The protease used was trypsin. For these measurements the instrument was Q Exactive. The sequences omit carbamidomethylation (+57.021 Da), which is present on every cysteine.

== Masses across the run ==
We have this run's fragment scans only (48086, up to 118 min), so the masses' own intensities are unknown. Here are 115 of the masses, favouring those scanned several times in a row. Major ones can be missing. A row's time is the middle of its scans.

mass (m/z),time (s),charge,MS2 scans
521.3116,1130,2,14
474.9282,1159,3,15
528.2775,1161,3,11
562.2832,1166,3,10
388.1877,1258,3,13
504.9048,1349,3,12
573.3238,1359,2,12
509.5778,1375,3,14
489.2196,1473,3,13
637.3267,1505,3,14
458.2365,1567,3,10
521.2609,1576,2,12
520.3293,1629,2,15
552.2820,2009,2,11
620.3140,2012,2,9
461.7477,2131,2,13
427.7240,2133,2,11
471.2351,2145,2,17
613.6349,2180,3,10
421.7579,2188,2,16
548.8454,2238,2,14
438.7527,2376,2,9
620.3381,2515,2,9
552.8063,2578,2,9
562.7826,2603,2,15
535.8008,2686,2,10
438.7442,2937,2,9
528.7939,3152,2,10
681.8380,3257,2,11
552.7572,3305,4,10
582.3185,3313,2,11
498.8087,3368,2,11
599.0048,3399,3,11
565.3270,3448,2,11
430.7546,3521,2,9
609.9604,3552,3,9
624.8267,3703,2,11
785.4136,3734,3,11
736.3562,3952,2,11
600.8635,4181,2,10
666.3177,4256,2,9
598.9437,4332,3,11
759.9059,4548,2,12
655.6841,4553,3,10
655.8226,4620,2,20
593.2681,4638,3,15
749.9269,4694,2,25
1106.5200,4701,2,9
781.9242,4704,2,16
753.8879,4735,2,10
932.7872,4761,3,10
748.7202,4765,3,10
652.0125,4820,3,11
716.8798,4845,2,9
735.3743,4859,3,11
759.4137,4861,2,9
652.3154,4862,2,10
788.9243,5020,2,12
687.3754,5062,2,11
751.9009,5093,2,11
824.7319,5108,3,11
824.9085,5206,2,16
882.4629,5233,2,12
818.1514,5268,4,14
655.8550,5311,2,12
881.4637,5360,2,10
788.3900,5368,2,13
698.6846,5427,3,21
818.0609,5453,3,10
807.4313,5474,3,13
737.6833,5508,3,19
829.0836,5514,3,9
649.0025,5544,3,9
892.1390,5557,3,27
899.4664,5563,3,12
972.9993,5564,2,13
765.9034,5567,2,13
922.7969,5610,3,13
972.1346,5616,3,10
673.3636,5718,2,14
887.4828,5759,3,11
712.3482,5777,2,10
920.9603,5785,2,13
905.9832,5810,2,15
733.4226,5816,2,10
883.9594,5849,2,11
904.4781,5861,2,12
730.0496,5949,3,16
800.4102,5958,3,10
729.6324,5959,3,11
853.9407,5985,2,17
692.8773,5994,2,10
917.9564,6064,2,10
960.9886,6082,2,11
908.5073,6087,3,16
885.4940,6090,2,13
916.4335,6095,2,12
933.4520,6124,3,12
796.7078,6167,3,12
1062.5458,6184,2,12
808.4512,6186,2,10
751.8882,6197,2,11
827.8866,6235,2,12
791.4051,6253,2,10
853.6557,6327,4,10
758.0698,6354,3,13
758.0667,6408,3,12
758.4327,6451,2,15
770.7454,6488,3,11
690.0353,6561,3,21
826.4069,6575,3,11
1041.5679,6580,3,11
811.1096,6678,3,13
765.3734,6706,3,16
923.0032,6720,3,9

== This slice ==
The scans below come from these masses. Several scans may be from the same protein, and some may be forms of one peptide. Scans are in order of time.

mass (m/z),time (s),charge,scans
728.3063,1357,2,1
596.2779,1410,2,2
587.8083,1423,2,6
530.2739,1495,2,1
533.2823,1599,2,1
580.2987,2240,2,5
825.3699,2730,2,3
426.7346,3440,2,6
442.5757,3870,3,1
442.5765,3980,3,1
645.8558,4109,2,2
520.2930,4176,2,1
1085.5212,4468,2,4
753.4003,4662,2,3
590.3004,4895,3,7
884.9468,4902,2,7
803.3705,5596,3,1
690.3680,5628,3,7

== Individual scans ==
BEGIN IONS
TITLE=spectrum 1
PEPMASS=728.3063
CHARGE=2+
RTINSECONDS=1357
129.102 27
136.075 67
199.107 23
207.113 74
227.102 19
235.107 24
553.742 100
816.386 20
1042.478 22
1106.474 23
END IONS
Assigned peaks: y9 = 1106.474 | y9++ = 553.742 | b2 +AY = 235.107 | y7-CH4SO = 816.386 | y9-CH4SO = 1042.478 | a2 = 207.113 | internal-PE-CO = 199.107 | internal-PE = 227.102 | imm Y = 136.075
Best candidate: AYDPEAM[Oxidation]EETQR (60%); other (40%)

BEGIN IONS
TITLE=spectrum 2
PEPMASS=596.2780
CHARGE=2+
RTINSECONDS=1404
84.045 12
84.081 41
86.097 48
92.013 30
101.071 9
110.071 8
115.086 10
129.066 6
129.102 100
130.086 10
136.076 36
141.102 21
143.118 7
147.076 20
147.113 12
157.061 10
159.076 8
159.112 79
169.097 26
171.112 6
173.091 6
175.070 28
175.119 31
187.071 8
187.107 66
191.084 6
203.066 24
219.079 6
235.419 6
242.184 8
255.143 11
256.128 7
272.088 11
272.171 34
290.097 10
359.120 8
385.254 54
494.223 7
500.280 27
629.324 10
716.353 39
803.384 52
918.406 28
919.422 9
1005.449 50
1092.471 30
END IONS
Assigned peaks: y1 +R = 175.119 | y2 +P = 272.171 | y3 +L = 385.254 | y4 +D = 500.280 | y5 +E = 629.324 | y6 +S = 716.353 | y7 +S = 803.384 | y8 +D = 918.406 | y9 +S = 1005.449 | y10 +S = 1092.471 | b2 +VS = 187.107 | y2-NH3 = 255.143 | y9-H2O++ = 494.223 | b2-H2O = 169.097 | b3-H2O = 256.128 | a2 = 159.112 | internal-SS-CO = 147.076 | internal-SS-H2O = 157.061 | internal-SS = 175.070 | internal-SD = 203.066 | internal-SSD-H2O = 272.088 | internal-SSD = 290.097 | imm E-H2O = 84.045 | imm L/I = 86.097
Best candidate: VSSDSSEDLPR (99%)

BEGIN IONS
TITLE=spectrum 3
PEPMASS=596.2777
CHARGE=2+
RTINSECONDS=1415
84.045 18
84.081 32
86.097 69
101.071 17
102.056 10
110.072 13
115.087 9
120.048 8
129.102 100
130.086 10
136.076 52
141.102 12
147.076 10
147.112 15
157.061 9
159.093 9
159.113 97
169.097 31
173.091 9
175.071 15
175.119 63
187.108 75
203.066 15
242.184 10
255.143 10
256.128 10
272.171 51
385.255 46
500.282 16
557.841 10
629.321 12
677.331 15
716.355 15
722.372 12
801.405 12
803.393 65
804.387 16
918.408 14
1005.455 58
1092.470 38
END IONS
The same precursor as scan 2 and at about the same time. The peaks in common include scan 2's y3, y4, y5, y6, y7, y8, y9 and y10.
Assigned peaks: y1 +R = 175.119 | y2 +P = 272.171 | y3 +L = 385.255 | y4 +D = 500.282 | y5 +E = 629.321 | y6 +S = 716.355 | y7 +S = 803.393 | y8 +D = 918.408 | y9 +S = 1005.455 | y10 +S = 1092.470 | b2 +VS = 187.108 | y2-NH3 = 255.143 | b2-H2O = 169.097 | b3-H2O = 256.128 | a2 = 159.113 | internal-SS-CO = 147.076 | internal-SS-H2O = 157.061 | internal-SS = 175.071 | internal-SD = 203.066 | imm E-H2O = 84.045 | imm L/I = 86.097 | imm E = 102.056
Best candidate: VSSDSSEDLPR (99%)

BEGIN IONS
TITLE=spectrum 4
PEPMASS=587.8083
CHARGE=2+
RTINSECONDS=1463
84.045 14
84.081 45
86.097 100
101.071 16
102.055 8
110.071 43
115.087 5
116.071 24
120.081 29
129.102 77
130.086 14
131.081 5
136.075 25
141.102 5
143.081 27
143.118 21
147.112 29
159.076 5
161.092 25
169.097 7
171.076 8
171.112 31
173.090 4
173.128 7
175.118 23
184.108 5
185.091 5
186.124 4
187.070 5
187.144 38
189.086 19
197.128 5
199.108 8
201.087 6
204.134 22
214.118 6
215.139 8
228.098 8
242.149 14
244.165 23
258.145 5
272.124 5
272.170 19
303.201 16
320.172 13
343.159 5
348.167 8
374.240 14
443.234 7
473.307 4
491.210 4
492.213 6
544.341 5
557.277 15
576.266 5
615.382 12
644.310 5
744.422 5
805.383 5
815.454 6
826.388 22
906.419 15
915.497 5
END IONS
Assigned peaks: y1 +K = 147.112 | y2 +G = 204.134 | y3 +V = 303.201 | y4 +A = 374.240 | y5 +V = 473.307 | y6 +A = 544.341 | y7 +A = 615.382 | y8 +E = 744.422 | y9 +A = 815.454 | b2 +ST = 189.086 | y1-H2O = 129.102 | y1-NH3 = 130.086 | y2-H2O = 186.124 | b2-H2O = 171.076 | b3-H2O = 228.098 | a2 = 161.092 | imm E-H2O = 84.045 | imm K-NH3 = 84.081 | imm E = 102.055
Best candidate: STGNAEAAVAVGK (99%)

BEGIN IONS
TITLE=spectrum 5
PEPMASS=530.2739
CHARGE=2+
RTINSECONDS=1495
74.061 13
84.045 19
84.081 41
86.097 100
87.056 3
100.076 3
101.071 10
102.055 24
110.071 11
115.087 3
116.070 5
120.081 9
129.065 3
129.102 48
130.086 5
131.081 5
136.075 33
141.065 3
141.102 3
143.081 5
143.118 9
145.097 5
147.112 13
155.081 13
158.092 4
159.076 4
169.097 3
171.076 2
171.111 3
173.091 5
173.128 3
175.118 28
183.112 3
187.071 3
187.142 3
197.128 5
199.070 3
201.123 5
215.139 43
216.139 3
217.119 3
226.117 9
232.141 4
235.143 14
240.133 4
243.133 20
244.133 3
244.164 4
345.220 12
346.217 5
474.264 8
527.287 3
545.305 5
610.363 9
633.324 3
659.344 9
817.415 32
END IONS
Assigned peaks: y1 +R = 175.118 | y2 +G = 232.141 | y3 +L = 345.220 | y4 +E = 474.264 | y5 +A = 545.305 | y6 +N = 659.344 | y8 +GT = 817.415 | b2 +LE = 243.133 | y1-NH3 = 158.092 | y5-H2O = 527.287 | a2 = 215.139 | internal-GT-CO = 131.081 | internal-GT-H2O = 141.065 | internal-LG-CO = 143.118 | internal-GT = 159.076 | internal-LG = 171.111 | internal-EG = 187.071 | imm T = 74.061 | imm E-H2O = 84.045 | imm L/I = 86.097 | imm N = 87.056 | imm E = 102.055
Best candidate: LEGTNAELGR (99%)

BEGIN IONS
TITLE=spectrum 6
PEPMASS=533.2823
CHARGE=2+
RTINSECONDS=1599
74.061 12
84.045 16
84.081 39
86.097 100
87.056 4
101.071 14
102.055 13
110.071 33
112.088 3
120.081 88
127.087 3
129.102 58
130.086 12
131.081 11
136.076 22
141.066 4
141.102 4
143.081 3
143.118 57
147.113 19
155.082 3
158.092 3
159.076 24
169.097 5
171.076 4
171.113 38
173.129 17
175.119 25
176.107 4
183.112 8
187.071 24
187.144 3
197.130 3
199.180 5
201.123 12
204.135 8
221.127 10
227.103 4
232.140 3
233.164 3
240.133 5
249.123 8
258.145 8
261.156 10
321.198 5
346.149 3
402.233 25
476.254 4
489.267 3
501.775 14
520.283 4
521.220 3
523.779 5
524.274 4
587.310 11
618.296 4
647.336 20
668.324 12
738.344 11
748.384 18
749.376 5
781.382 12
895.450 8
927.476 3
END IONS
Assigned peaks: y1 +K = 147.113 | y2 +G = 204.135 | y4 +PT = 402.233 | y7 +GST = 647.336 | y8 +T = 748.384 | y9 +F = 895.450 | b2 +VA = 171.113 | b5 +FTG = 476.254 | y1-H2O = 129.102 | y1-NH3 = 130.086 | a2 = 143.118 | parent-H2O++ = 524.274 | imm T = 74.061 | imm K-NH3 = 84.081 | imm F = 120.081
Best candidate: VAFTGSTPTGK (99%)

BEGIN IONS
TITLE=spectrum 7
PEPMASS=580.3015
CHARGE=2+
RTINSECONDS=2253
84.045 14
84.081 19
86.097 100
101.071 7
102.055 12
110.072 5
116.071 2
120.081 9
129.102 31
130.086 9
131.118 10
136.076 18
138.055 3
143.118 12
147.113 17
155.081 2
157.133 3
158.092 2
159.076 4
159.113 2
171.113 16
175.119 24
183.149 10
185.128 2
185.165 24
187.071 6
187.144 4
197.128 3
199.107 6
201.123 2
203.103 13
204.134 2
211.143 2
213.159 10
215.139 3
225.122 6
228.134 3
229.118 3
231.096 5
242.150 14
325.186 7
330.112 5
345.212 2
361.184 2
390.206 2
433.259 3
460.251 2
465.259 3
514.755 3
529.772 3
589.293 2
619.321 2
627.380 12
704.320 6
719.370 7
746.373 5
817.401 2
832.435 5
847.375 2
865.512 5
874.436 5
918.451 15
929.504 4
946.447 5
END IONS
Assigned peaks: y1 +R = 175.119 | y3 +AD = 361.184 | y4 +V = 460.251 | y5 +E = 589.293 | y6 +D = 704.320 | y7 +L = 817.401 | y8 +T = 918.451 | b2 +IQ = 242.150 | y1-NH3 = 158.092 | y9-H2O++ = 514.755 | b2-NH3 = 225.122 | b3-H2O = 325.186 | imm E-H2O = 84.045 | imm L/I = 86.097 | imm Q = 101.071 | imm E = 102.055
Best candidate: IQTLDEVADR (99%)

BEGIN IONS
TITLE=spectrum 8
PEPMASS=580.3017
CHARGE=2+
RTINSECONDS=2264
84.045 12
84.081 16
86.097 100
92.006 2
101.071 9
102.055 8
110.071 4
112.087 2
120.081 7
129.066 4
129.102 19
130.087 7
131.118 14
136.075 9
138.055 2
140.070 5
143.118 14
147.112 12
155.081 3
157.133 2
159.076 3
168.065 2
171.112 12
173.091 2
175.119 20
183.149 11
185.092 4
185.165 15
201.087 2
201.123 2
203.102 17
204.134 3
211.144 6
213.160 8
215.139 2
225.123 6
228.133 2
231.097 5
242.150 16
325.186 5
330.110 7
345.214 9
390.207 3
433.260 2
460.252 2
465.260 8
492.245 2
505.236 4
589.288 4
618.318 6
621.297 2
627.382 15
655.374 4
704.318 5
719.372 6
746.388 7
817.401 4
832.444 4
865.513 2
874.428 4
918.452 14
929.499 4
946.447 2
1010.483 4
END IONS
Same precursor as scan 7 and at about the same time. Shared peaks include that scan's b2, y1, y4, y5, y6, y7 and y8.
Assigned peaks: y1 +R = 175.119 | y4 +VAD = 460.252 | y5 +E = 589.288 | y6 +D = 704.318 | y7 +L = 817.401 | y8 +T = 918.452 | b2 +IQ = 242.150 | b2-NH3 = 225.123 | b3-H2O = 325.186 | imm E-H2O = 84.045 | imm L/I = 86.097 | imm Q = 101.071 | imm E = 102.055 | imm R-NH3 = 112.087
Best candidate: IQTLDEVADR (99%)

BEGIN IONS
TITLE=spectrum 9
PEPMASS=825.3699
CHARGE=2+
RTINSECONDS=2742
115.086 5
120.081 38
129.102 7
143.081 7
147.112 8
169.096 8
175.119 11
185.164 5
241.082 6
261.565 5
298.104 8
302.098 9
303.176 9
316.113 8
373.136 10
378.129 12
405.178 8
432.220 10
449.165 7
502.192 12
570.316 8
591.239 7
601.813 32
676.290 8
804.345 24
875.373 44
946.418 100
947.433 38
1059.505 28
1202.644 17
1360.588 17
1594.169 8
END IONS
Assigned peaks: y1 +R = 175.119 | y2 +Q = 303.176 | y3 +E = 432.220 | y5 +ED = 676.290 | y6 +Q = 804.345 | y7 +A = 875.373 | y8 +A = 946.418 | y9 +I = 1059.505 | y12 +DDA = 1360.588 | b2 +AA = 143.081 | b4 +FD = 405.178 | b6 +DA = 591.239 | b5-H2O = 502.192 | a2 = 115.086 | internal-DDA = 302.098 | internal-QED = 373.136 | internal-FDD = 378.129 | internal-AFDD = 449.165 | imm F = 120.081
Best candidate: AAFDDAIAAQEDEQR (99%)

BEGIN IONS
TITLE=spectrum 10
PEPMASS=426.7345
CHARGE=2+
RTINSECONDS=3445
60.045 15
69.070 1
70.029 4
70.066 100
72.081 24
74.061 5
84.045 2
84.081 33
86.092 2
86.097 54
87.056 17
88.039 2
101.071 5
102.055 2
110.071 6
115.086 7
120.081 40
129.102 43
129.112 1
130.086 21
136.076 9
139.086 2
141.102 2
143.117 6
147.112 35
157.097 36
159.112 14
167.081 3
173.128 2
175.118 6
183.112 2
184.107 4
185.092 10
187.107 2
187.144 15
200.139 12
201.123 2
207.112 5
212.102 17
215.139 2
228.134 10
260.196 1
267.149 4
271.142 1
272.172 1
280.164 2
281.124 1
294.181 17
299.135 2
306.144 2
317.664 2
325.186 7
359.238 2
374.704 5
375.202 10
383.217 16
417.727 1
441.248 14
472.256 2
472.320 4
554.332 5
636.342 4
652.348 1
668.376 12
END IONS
Assigned peaks: y1 +K = 147.112 | y2 +F = 294.181 | y3 +F = 441.248 | y4 +I = 554.332 | y5 +N = 668.376 | y6++ +P = 383.217 | b2 +SP = 185.092 | b3 +N = 299.135 | y1-H2O = 129.102 | y1-NH3 = 130.086 | y6-NH3++ = 374.704 | b2-H2O = 167.081 | b3-H2O = 281.124 | a1 = 60.045 | a2 = 157.097 | a3 = 271.142 | parent-H2O++ = 417.727 | internal-PN-CO = 184.107 | internal-NI-CO = 200.139 | internal-PN = 212.102 | internal-NI = 228.134 | internal-PNI = 325.186 | internal-NIF = 375.202 | internal-PNIF = 472.256 | imm P = 70.066 | imm K-NH3 = 84.081 | imm L/I = 86.097 | imm N = 87.056 | imm F = 120.081
Best candidate: SPNIFFK (99%)

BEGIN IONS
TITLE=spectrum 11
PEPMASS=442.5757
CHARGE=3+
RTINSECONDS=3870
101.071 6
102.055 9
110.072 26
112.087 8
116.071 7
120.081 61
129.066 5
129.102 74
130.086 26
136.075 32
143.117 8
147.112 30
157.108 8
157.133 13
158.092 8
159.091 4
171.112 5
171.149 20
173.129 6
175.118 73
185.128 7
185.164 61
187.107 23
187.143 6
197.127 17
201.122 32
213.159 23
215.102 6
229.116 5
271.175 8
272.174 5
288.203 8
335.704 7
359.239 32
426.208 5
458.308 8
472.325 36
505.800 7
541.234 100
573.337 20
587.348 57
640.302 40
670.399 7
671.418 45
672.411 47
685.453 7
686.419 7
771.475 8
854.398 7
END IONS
Assigned peaks: y1 +R = 175.118 | y2 +L = 288.203 | y3 +A = 359.239 | y4 +I = 472.325 | y5 +D = 587.348 | y6 +V = 686.419 | b4 = 426.208 | b5 +D = 541.234 | b6 +V = 640.302 | b8 +VD = 854.398 | y1-H2O = 157.108 | y1-NH3 = 158.092 | y2-NH3 = 271.175 | imm R-NH3 = 112.087
Best candidate: RPGDDVVDIALR (99%)

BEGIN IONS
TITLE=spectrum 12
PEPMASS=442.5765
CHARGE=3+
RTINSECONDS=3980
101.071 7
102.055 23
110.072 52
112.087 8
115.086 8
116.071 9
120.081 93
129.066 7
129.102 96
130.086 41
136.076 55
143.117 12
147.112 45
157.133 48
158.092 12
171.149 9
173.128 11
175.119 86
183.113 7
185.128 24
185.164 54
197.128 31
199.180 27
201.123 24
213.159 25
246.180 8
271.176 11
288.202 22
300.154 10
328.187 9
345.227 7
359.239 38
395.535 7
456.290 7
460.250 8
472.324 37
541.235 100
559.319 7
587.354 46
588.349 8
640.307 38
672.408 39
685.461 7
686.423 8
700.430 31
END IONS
The same precursor as scan 11, but 2 min later. Shared peaks include that scan's b5, b6, y1, y2, y3, y4, y5 and y6.
Assigned peaks: y1 +R = 175.119 | y2 +L = 288.202 | y3 +A = 359.239 | y4 +I = 472.324 | y5 +D = 587.354 | y6 +V = 686.423 | b5 = 541.235 | b6 +V = 640.307 | y1-NH3 = 158.092 | y2-NH3 = 271.176 | internal-DIA = 300.154 | internal-VDI = 328.187 | imm R-NH3 = 112.087
Best candidate: RPGDDVVDIALR (99%)

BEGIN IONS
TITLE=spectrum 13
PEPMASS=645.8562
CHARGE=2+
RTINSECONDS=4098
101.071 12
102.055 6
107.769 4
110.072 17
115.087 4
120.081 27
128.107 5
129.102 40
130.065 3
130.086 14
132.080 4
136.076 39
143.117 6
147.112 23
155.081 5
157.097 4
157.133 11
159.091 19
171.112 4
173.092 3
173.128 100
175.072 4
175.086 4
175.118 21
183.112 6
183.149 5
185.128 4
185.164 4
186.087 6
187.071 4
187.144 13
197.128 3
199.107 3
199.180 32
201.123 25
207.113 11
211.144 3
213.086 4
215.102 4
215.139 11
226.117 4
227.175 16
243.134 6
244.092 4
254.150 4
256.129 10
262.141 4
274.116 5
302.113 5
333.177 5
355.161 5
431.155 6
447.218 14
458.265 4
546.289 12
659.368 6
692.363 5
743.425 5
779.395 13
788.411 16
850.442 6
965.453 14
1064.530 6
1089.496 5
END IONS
Assigned peaks: y1 +R = 175.118 | y4 +PVS = 458.265 | y6 +FS = 692.363 | y7 +S = 779.395 | y8 +A = 850.442 | y9 +D = 965.453 | y10 +V = 1064.530 | b2 +LL = 227.175 | a2 = 199.180 | imm F = 120.081
Best candidate: LLVDASFSPVSR (99%)

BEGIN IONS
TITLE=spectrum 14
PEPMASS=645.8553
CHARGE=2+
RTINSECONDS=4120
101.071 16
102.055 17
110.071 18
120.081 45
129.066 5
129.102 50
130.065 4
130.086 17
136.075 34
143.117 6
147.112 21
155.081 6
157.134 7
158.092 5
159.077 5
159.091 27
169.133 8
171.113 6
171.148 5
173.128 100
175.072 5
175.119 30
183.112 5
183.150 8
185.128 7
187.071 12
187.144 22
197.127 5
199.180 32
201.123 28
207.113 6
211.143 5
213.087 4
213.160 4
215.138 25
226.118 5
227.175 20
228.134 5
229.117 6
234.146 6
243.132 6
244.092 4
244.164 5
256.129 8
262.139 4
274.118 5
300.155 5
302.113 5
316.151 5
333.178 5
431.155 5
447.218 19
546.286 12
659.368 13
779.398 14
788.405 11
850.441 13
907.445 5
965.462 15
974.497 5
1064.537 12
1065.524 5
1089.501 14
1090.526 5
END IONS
The same precursor as scan 13 and at about the same time. Shared peaks include that scan's b2, y1, y7, y8, y9 and y10.
Assigned peaks: y1 +R = 175.119 | y7 = 779.398 | y8 +A = 850.441 | y9 +D = 965.462 | y10 +V = 1064.537 | b2 +LL = 227.175 | y1-NH3 = 158.092 | a2 = 199.180 | imm F = 120.081
Best candidate: LLVDASFSPVSR (90%)

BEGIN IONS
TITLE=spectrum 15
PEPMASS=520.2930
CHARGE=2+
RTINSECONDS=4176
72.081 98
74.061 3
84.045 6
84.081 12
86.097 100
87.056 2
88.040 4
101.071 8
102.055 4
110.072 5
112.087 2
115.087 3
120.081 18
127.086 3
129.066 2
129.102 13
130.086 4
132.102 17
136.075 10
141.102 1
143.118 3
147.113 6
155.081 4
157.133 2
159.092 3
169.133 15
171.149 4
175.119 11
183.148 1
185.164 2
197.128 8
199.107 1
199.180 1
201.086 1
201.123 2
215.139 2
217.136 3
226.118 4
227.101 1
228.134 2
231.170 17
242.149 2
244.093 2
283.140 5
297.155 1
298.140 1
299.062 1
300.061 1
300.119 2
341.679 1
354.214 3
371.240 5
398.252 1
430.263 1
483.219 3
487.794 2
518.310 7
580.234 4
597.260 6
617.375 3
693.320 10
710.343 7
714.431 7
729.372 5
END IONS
Assigned peaks: y1 +L = 132.102 | y2 +V = 231.170 | b2 +GP = 155.081 | b3 +Q = 283.140 | b5 +AE = 483.219 | b6 +N = 597.260 | b7 +I = 710.343 | b6-NH3 = 580.234 | b7-NH3 = 693.320 | a2 = 127.086 | internal-AE = 201.086 | internal-PQ = 226.118 | internal-NI = 228.134 | internal-EN = 244.093 | internal-PQA = 297.155 | imm V = 72.081 | imm E-H2O = 84.045 | imm L/I = 86.097 | imm N = 87.056 | imm Q = 101.071 | imm E = 102.055
Best candidate: GPQAENIVVL (99%)

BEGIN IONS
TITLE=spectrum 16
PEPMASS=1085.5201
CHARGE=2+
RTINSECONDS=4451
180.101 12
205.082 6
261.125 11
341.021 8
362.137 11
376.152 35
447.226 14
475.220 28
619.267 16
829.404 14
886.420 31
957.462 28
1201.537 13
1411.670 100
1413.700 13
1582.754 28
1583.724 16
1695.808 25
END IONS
Assigned peaks: y5 = 619.267 | y7 +PI = 829.404 | y8 +G = 886.420 | y9 +A = 957.462 | y11 +DE = 1201.537 | y13 +PI = 1411.670 | y15 +GN = 1582.754 | y16 +L = 1695.808 | b2 +IM[Oxidation] = 261.125 | b3 +D = 376.152 | b4 +V = 475.220 | a4 = 447.226 | internal-M[Oxidation]DV = 362.137
Best candidate: IM[Oxidation]DVLGNPIDEAGPIGEEER (99%)

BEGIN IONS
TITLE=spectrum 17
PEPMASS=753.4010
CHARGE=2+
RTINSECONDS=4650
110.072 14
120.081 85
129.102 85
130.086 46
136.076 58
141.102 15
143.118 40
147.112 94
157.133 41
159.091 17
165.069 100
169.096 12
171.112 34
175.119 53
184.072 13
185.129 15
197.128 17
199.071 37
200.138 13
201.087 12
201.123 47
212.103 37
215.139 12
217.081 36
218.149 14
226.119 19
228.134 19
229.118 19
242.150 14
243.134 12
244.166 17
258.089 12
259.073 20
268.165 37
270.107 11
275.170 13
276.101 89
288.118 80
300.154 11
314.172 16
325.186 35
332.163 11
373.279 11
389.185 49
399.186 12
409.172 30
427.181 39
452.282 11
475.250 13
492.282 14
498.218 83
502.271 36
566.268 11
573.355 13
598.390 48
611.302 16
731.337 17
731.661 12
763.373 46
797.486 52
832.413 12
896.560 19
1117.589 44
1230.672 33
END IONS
Assigned peaks: y1 +K = 147.112 | y3 +LI = 373.279 | y5 +AE = 573.355 | y10 = 1117.589 | y11 +L = 1230.672 | b2 +M[Oxidation]Q = 276.101 | b3 +L = 389.185 | y1-H2O = 129.102 | y1-NH3 = 130.086 | y7-H2O = 797.486 | b2-CH4SO = 212.103 | b2-H2O = 258.089 | b2-NH3 = 259.073 | b3-CH4SO = 325.186 | internal-EIA = 314.172
Best candidate: M[Oxidation]QLNSTEIAELIK (50%); other (50%)

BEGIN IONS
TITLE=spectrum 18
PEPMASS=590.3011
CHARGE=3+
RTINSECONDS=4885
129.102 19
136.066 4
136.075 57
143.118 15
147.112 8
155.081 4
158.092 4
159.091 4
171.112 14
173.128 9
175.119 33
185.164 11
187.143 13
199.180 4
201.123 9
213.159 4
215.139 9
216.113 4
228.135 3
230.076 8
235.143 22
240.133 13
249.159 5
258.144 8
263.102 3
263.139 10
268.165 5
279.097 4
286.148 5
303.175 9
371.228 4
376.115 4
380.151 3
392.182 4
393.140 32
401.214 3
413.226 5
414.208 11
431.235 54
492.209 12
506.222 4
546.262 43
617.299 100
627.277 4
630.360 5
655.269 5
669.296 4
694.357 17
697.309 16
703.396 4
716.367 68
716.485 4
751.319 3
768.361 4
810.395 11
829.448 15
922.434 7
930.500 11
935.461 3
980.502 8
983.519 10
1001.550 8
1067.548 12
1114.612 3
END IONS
Assigned peaks: y1 +R = 175.119 | y2 +Q = 303.175 | y3 +Q = 431.235 | y4 +D = 546.262 | y5 +A = 617.299 | y6 +V = 716.367 | y7 +L = 829.448 | y8 +T = 930.500 | y10 +LA = 1114.612 | b2 +VY = 263.139 | b4 +ND = 492.209 | b5 +Y = 655.269 | b6 +L = 768.361 | y1-NH3 = 158.092 | y2-NH3 = 286.148 | y3-H2O = 413.226 | y3-NH3 = 414.208 | y9-H2O = 983.519 | b8-H2O = 922.434 | a2 = 235.143 | a5 = 627.277 | internal-VA-CO = 143.118 | internal-VA = 171.112 | internal-LV-CO = 185.164 | internal-TL-CO = 187.143 | internal-LV = 213.159 | internal-TL = 215.139 | internal-ND = 230.076 | internal-DY = 279.097 | internal-DYL = 392.182 | internal-YND = 393.140 | internal-NDYL = 506.222 | imm Y = 136.075
Best candidate: VYNDYLATLVADQQR (99%)

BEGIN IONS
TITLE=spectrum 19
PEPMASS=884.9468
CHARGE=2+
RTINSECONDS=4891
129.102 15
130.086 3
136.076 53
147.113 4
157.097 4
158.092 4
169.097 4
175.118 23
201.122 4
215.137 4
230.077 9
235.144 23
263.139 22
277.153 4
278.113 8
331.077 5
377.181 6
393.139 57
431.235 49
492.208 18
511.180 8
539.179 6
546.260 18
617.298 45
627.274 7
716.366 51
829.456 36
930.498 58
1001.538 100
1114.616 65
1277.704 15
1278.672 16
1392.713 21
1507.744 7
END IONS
The same neutral mass as scan 18, at another charge and at about the same time. Shared peaks include that scan's y1, y3, y4, y5, y6, y7, y8 and y10.
Assigned peaks: y1 +R = 175.118 | y3 +QQ = 431.235 | y4 +D = 546.260 | y5 +A = 617.298 | y6 +V = 716.366 | y7 +L = 829.456 | y8 +T = 930.498 | y9 +A = 1001.538 | y10 +L = 1114.616 | y12 +DY = 1392.713 | b2 +VY = 263.139 | b3 +N = 377.181 | b4 +D = 492.208 | y1-NH3 = 158.092 | a2 = 235.144 | internal-TL = 215.137 | internal-ND = 230.077 | internal-YL = 277.153 | internal-YN = 278.113 | internal-YND = 393.139 | imm Y = 136.076
Best candidate: VYNDYLATLVADQQR (99%)

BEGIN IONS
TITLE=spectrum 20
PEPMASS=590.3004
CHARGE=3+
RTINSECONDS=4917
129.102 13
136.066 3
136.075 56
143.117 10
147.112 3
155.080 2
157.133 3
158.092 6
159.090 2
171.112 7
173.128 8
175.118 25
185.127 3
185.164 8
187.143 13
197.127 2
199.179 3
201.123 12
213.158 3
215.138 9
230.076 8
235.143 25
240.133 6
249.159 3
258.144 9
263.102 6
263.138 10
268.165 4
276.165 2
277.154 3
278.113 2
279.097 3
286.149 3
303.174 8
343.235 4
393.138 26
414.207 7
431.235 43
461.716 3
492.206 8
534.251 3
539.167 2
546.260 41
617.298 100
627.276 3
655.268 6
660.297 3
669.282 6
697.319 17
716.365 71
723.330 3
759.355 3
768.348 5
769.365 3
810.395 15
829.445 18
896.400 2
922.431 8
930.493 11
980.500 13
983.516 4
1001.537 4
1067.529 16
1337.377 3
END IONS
The same neutral mass as scan 19, at another charge and at about the same time. The peaks in common include that scan's y1, y3, y4, y5, y6, y7, y8 and y9.
Assigned peaks: y1 +R = 175.118 | y2 +Q = 303.174 | y3 +Q = 431.235 | y4 +D = 546.260 | y5 +A = 617.298 | y6 +V = 716.365 | y7 +L = 829.445 | y8 +T = 930.493 | y9 +A = 1001.537 | b2 +VY = 263.138 | b4 +ND = 492.206 | b5 +Y = 655.268 | b6 +L = 768.348 | y1-NH3 = 158.092 | y2-NH3 = 286.149 | y3-NH3 = 414.207 | y9-H2O = 983.516 | b8-H2O = 922.431 | a2 = 235.143 | a5 = 627.276 | internal-VA-CO = 143.117 | internal-LA-CO = 157.133 | internal-VA = 171.112 | internal-LA = 185.127 | internal-LV-CO = 185.164 | internal-TL-CO = 187.143 | internal-TL-H2O = 197.127 | internal-LV = 213.158 | internal-TL = 215.138 | internal-ND = 230.076 | internal-YL-CO = 249.159 | internal-YL = 277.154 | internal-YN = 278.113 | internal-DY = 279.097 | internal-YND = 393.138 | imm Y = 136.075
Best candidate: VYNDYLATLVADQQR (99%)

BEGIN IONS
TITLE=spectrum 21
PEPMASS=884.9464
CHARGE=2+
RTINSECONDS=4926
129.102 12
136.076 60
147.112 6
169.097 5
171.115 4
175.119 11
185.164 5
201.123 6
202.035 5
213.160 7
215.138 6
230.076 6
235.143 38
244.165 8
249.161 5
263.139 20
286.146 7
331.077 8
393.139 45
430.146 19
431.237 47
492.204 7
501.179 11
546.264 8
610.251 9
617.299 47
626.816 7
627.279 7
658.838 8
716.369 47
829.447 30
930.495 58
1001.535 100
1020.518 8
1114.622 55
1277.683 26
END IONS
Same precursor as scan 19. Shared peaks include scan 19's y3, y4, y5, y6, y7, y8, y9 and y10.
Assigned peaks: y1 +R = 175.119 | y3 +QQ = 431.237 | y4 +D = 546.264 | y5 +A = 617.299 | y6 +V = 716.369 | y7 +L = 829.447 | y8 +T = 930.495 | y9 +A = 1001.535 | y10 +L = 1114.622 | y11 +Y = 1277.683 | b2 +VY = 263.139 | b4 +ND = 492.204 | y2-NH3 = 286.146 | a2 = 235.143 | internal-VA = 171.115 | internal-LV-CO = 185.164 | internal-LV = 213.160 | internal-TL = 215.138 | internal-ND = 230.076 | internal-YND = 393.139 | imm Y = 136.076
Best candidate: VYNDYLATLVADQQR (99%)

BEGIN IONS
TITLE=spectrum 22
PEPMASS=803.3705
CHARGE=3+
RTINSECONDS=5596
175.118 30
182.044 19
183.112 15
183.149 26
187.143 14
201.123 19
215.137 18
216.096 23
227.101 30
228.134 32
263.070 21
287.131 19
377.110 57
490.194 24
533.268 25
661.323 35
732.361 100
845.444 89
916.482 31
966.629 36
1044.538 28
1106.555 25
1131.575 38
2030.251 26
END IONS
Assigned peaks: y1 +R = 175.118 | y4 +ETQ = 533.268 | y5 +Q = 661.323 | y6 +A = 732.361 | y7 +I = 845.444 | y8 +A = 916.482 | y9 +Q = 1044.538 | y10 +S = 1131.575 | b2 +DM[Oxidation] = 263.070 | b3 +N = 377.110 | b4 +I = 490.194 | internal-LS-H2O = 183.112 | internal-LS = 201.123 | internal-SQ = 216.096 | internal-PE = 227.101 | internal-NI = 228.134
Best candidate: DM[Oxidation]NIADFDPELSQAIAQETQR (99%)

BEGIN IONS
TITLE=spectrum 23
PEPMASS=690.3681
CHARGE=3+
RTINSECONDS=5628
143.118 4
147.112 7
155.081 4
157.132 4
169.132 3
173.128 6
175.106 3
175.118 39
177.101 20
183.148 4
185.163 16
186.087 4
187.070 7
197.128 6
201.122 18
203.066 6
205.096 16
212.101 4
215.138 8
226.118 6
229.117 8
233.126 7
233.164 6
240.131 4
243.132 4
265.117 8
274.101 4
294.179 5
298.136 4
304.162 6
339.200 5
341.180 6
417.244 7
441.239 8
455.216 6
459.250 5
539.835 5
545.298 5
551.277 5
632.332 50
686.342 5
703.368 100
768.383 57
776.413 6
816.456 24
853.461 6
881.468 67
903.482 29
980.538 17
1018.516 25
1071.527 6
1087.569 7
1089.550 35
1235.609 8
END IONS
Assigned peaks: y1 +R = 175.118 | y2 +E = 304.162 | y3 +L = 417.244 | y4 +Q = 545.298 | y5 +S = 632.332 | y6 +A = 703.368 | y7 +I = 816.456 | y8 +S = 903.482 | y9 +D = 1018.516 | y10 +A = 1089.550 | b7 = 768.383 | b8 +L = 881.468 | b8++ = 441.239 | b9 +V = 980.538 | y6-NH3 = 686.342 | y10-H2O = 1071.527 | b12-H2O = 1235.609 | internal-SI-CO = 173.128 | internal-GQ = 186.087 | internal-AD = 187.070 | internal-SI = 201.122 | internal-DS = 203.066 | internal-EL-CO = 215.138 | internal-LD = 229.117 | internal-EL = 243.132 | internal-ADS = 274.101
Best candidate: KPELDGQLVADSIASQLER (99%)

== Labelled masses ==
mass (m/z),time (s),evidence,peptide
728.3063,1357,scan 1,AYDPEAM[Oxidation]EETQR (uncertain)
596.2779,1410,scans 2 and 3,VSSDSSEDLPR
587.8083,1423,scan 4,STGNAEAAVAVGK
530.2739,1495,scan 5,LEGTNAELGR
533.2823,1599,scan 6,VAFTGSTPTGK
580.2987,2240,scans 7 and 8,IQTLDEVADR
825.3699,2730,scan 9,AAFDDAIAAQEDEQR
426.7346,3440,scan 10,SPNIFFK
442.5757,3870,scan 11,RPGDDVVDIALR
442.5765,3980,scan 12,RPGDDVVDIALR
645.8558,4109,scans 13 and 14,LLVDASFSPVSR
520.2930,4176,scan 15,GPQAENIVVL
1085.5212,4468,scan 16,IM[Oxidation]DVLGNPIDEAGPIGEEER
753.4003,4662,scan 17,M[Oxidation]QLNSTEIAELIK (uncertain)
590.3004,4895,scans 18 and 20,VYNDYLATLVADQQR
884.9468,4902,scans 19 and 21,VYNDYLATLVADQQR
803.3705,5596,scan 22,DM[Oxidation]NIADFDPELSQAIAQETQR
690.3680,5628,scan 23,KPELDGQLVADSIASQLER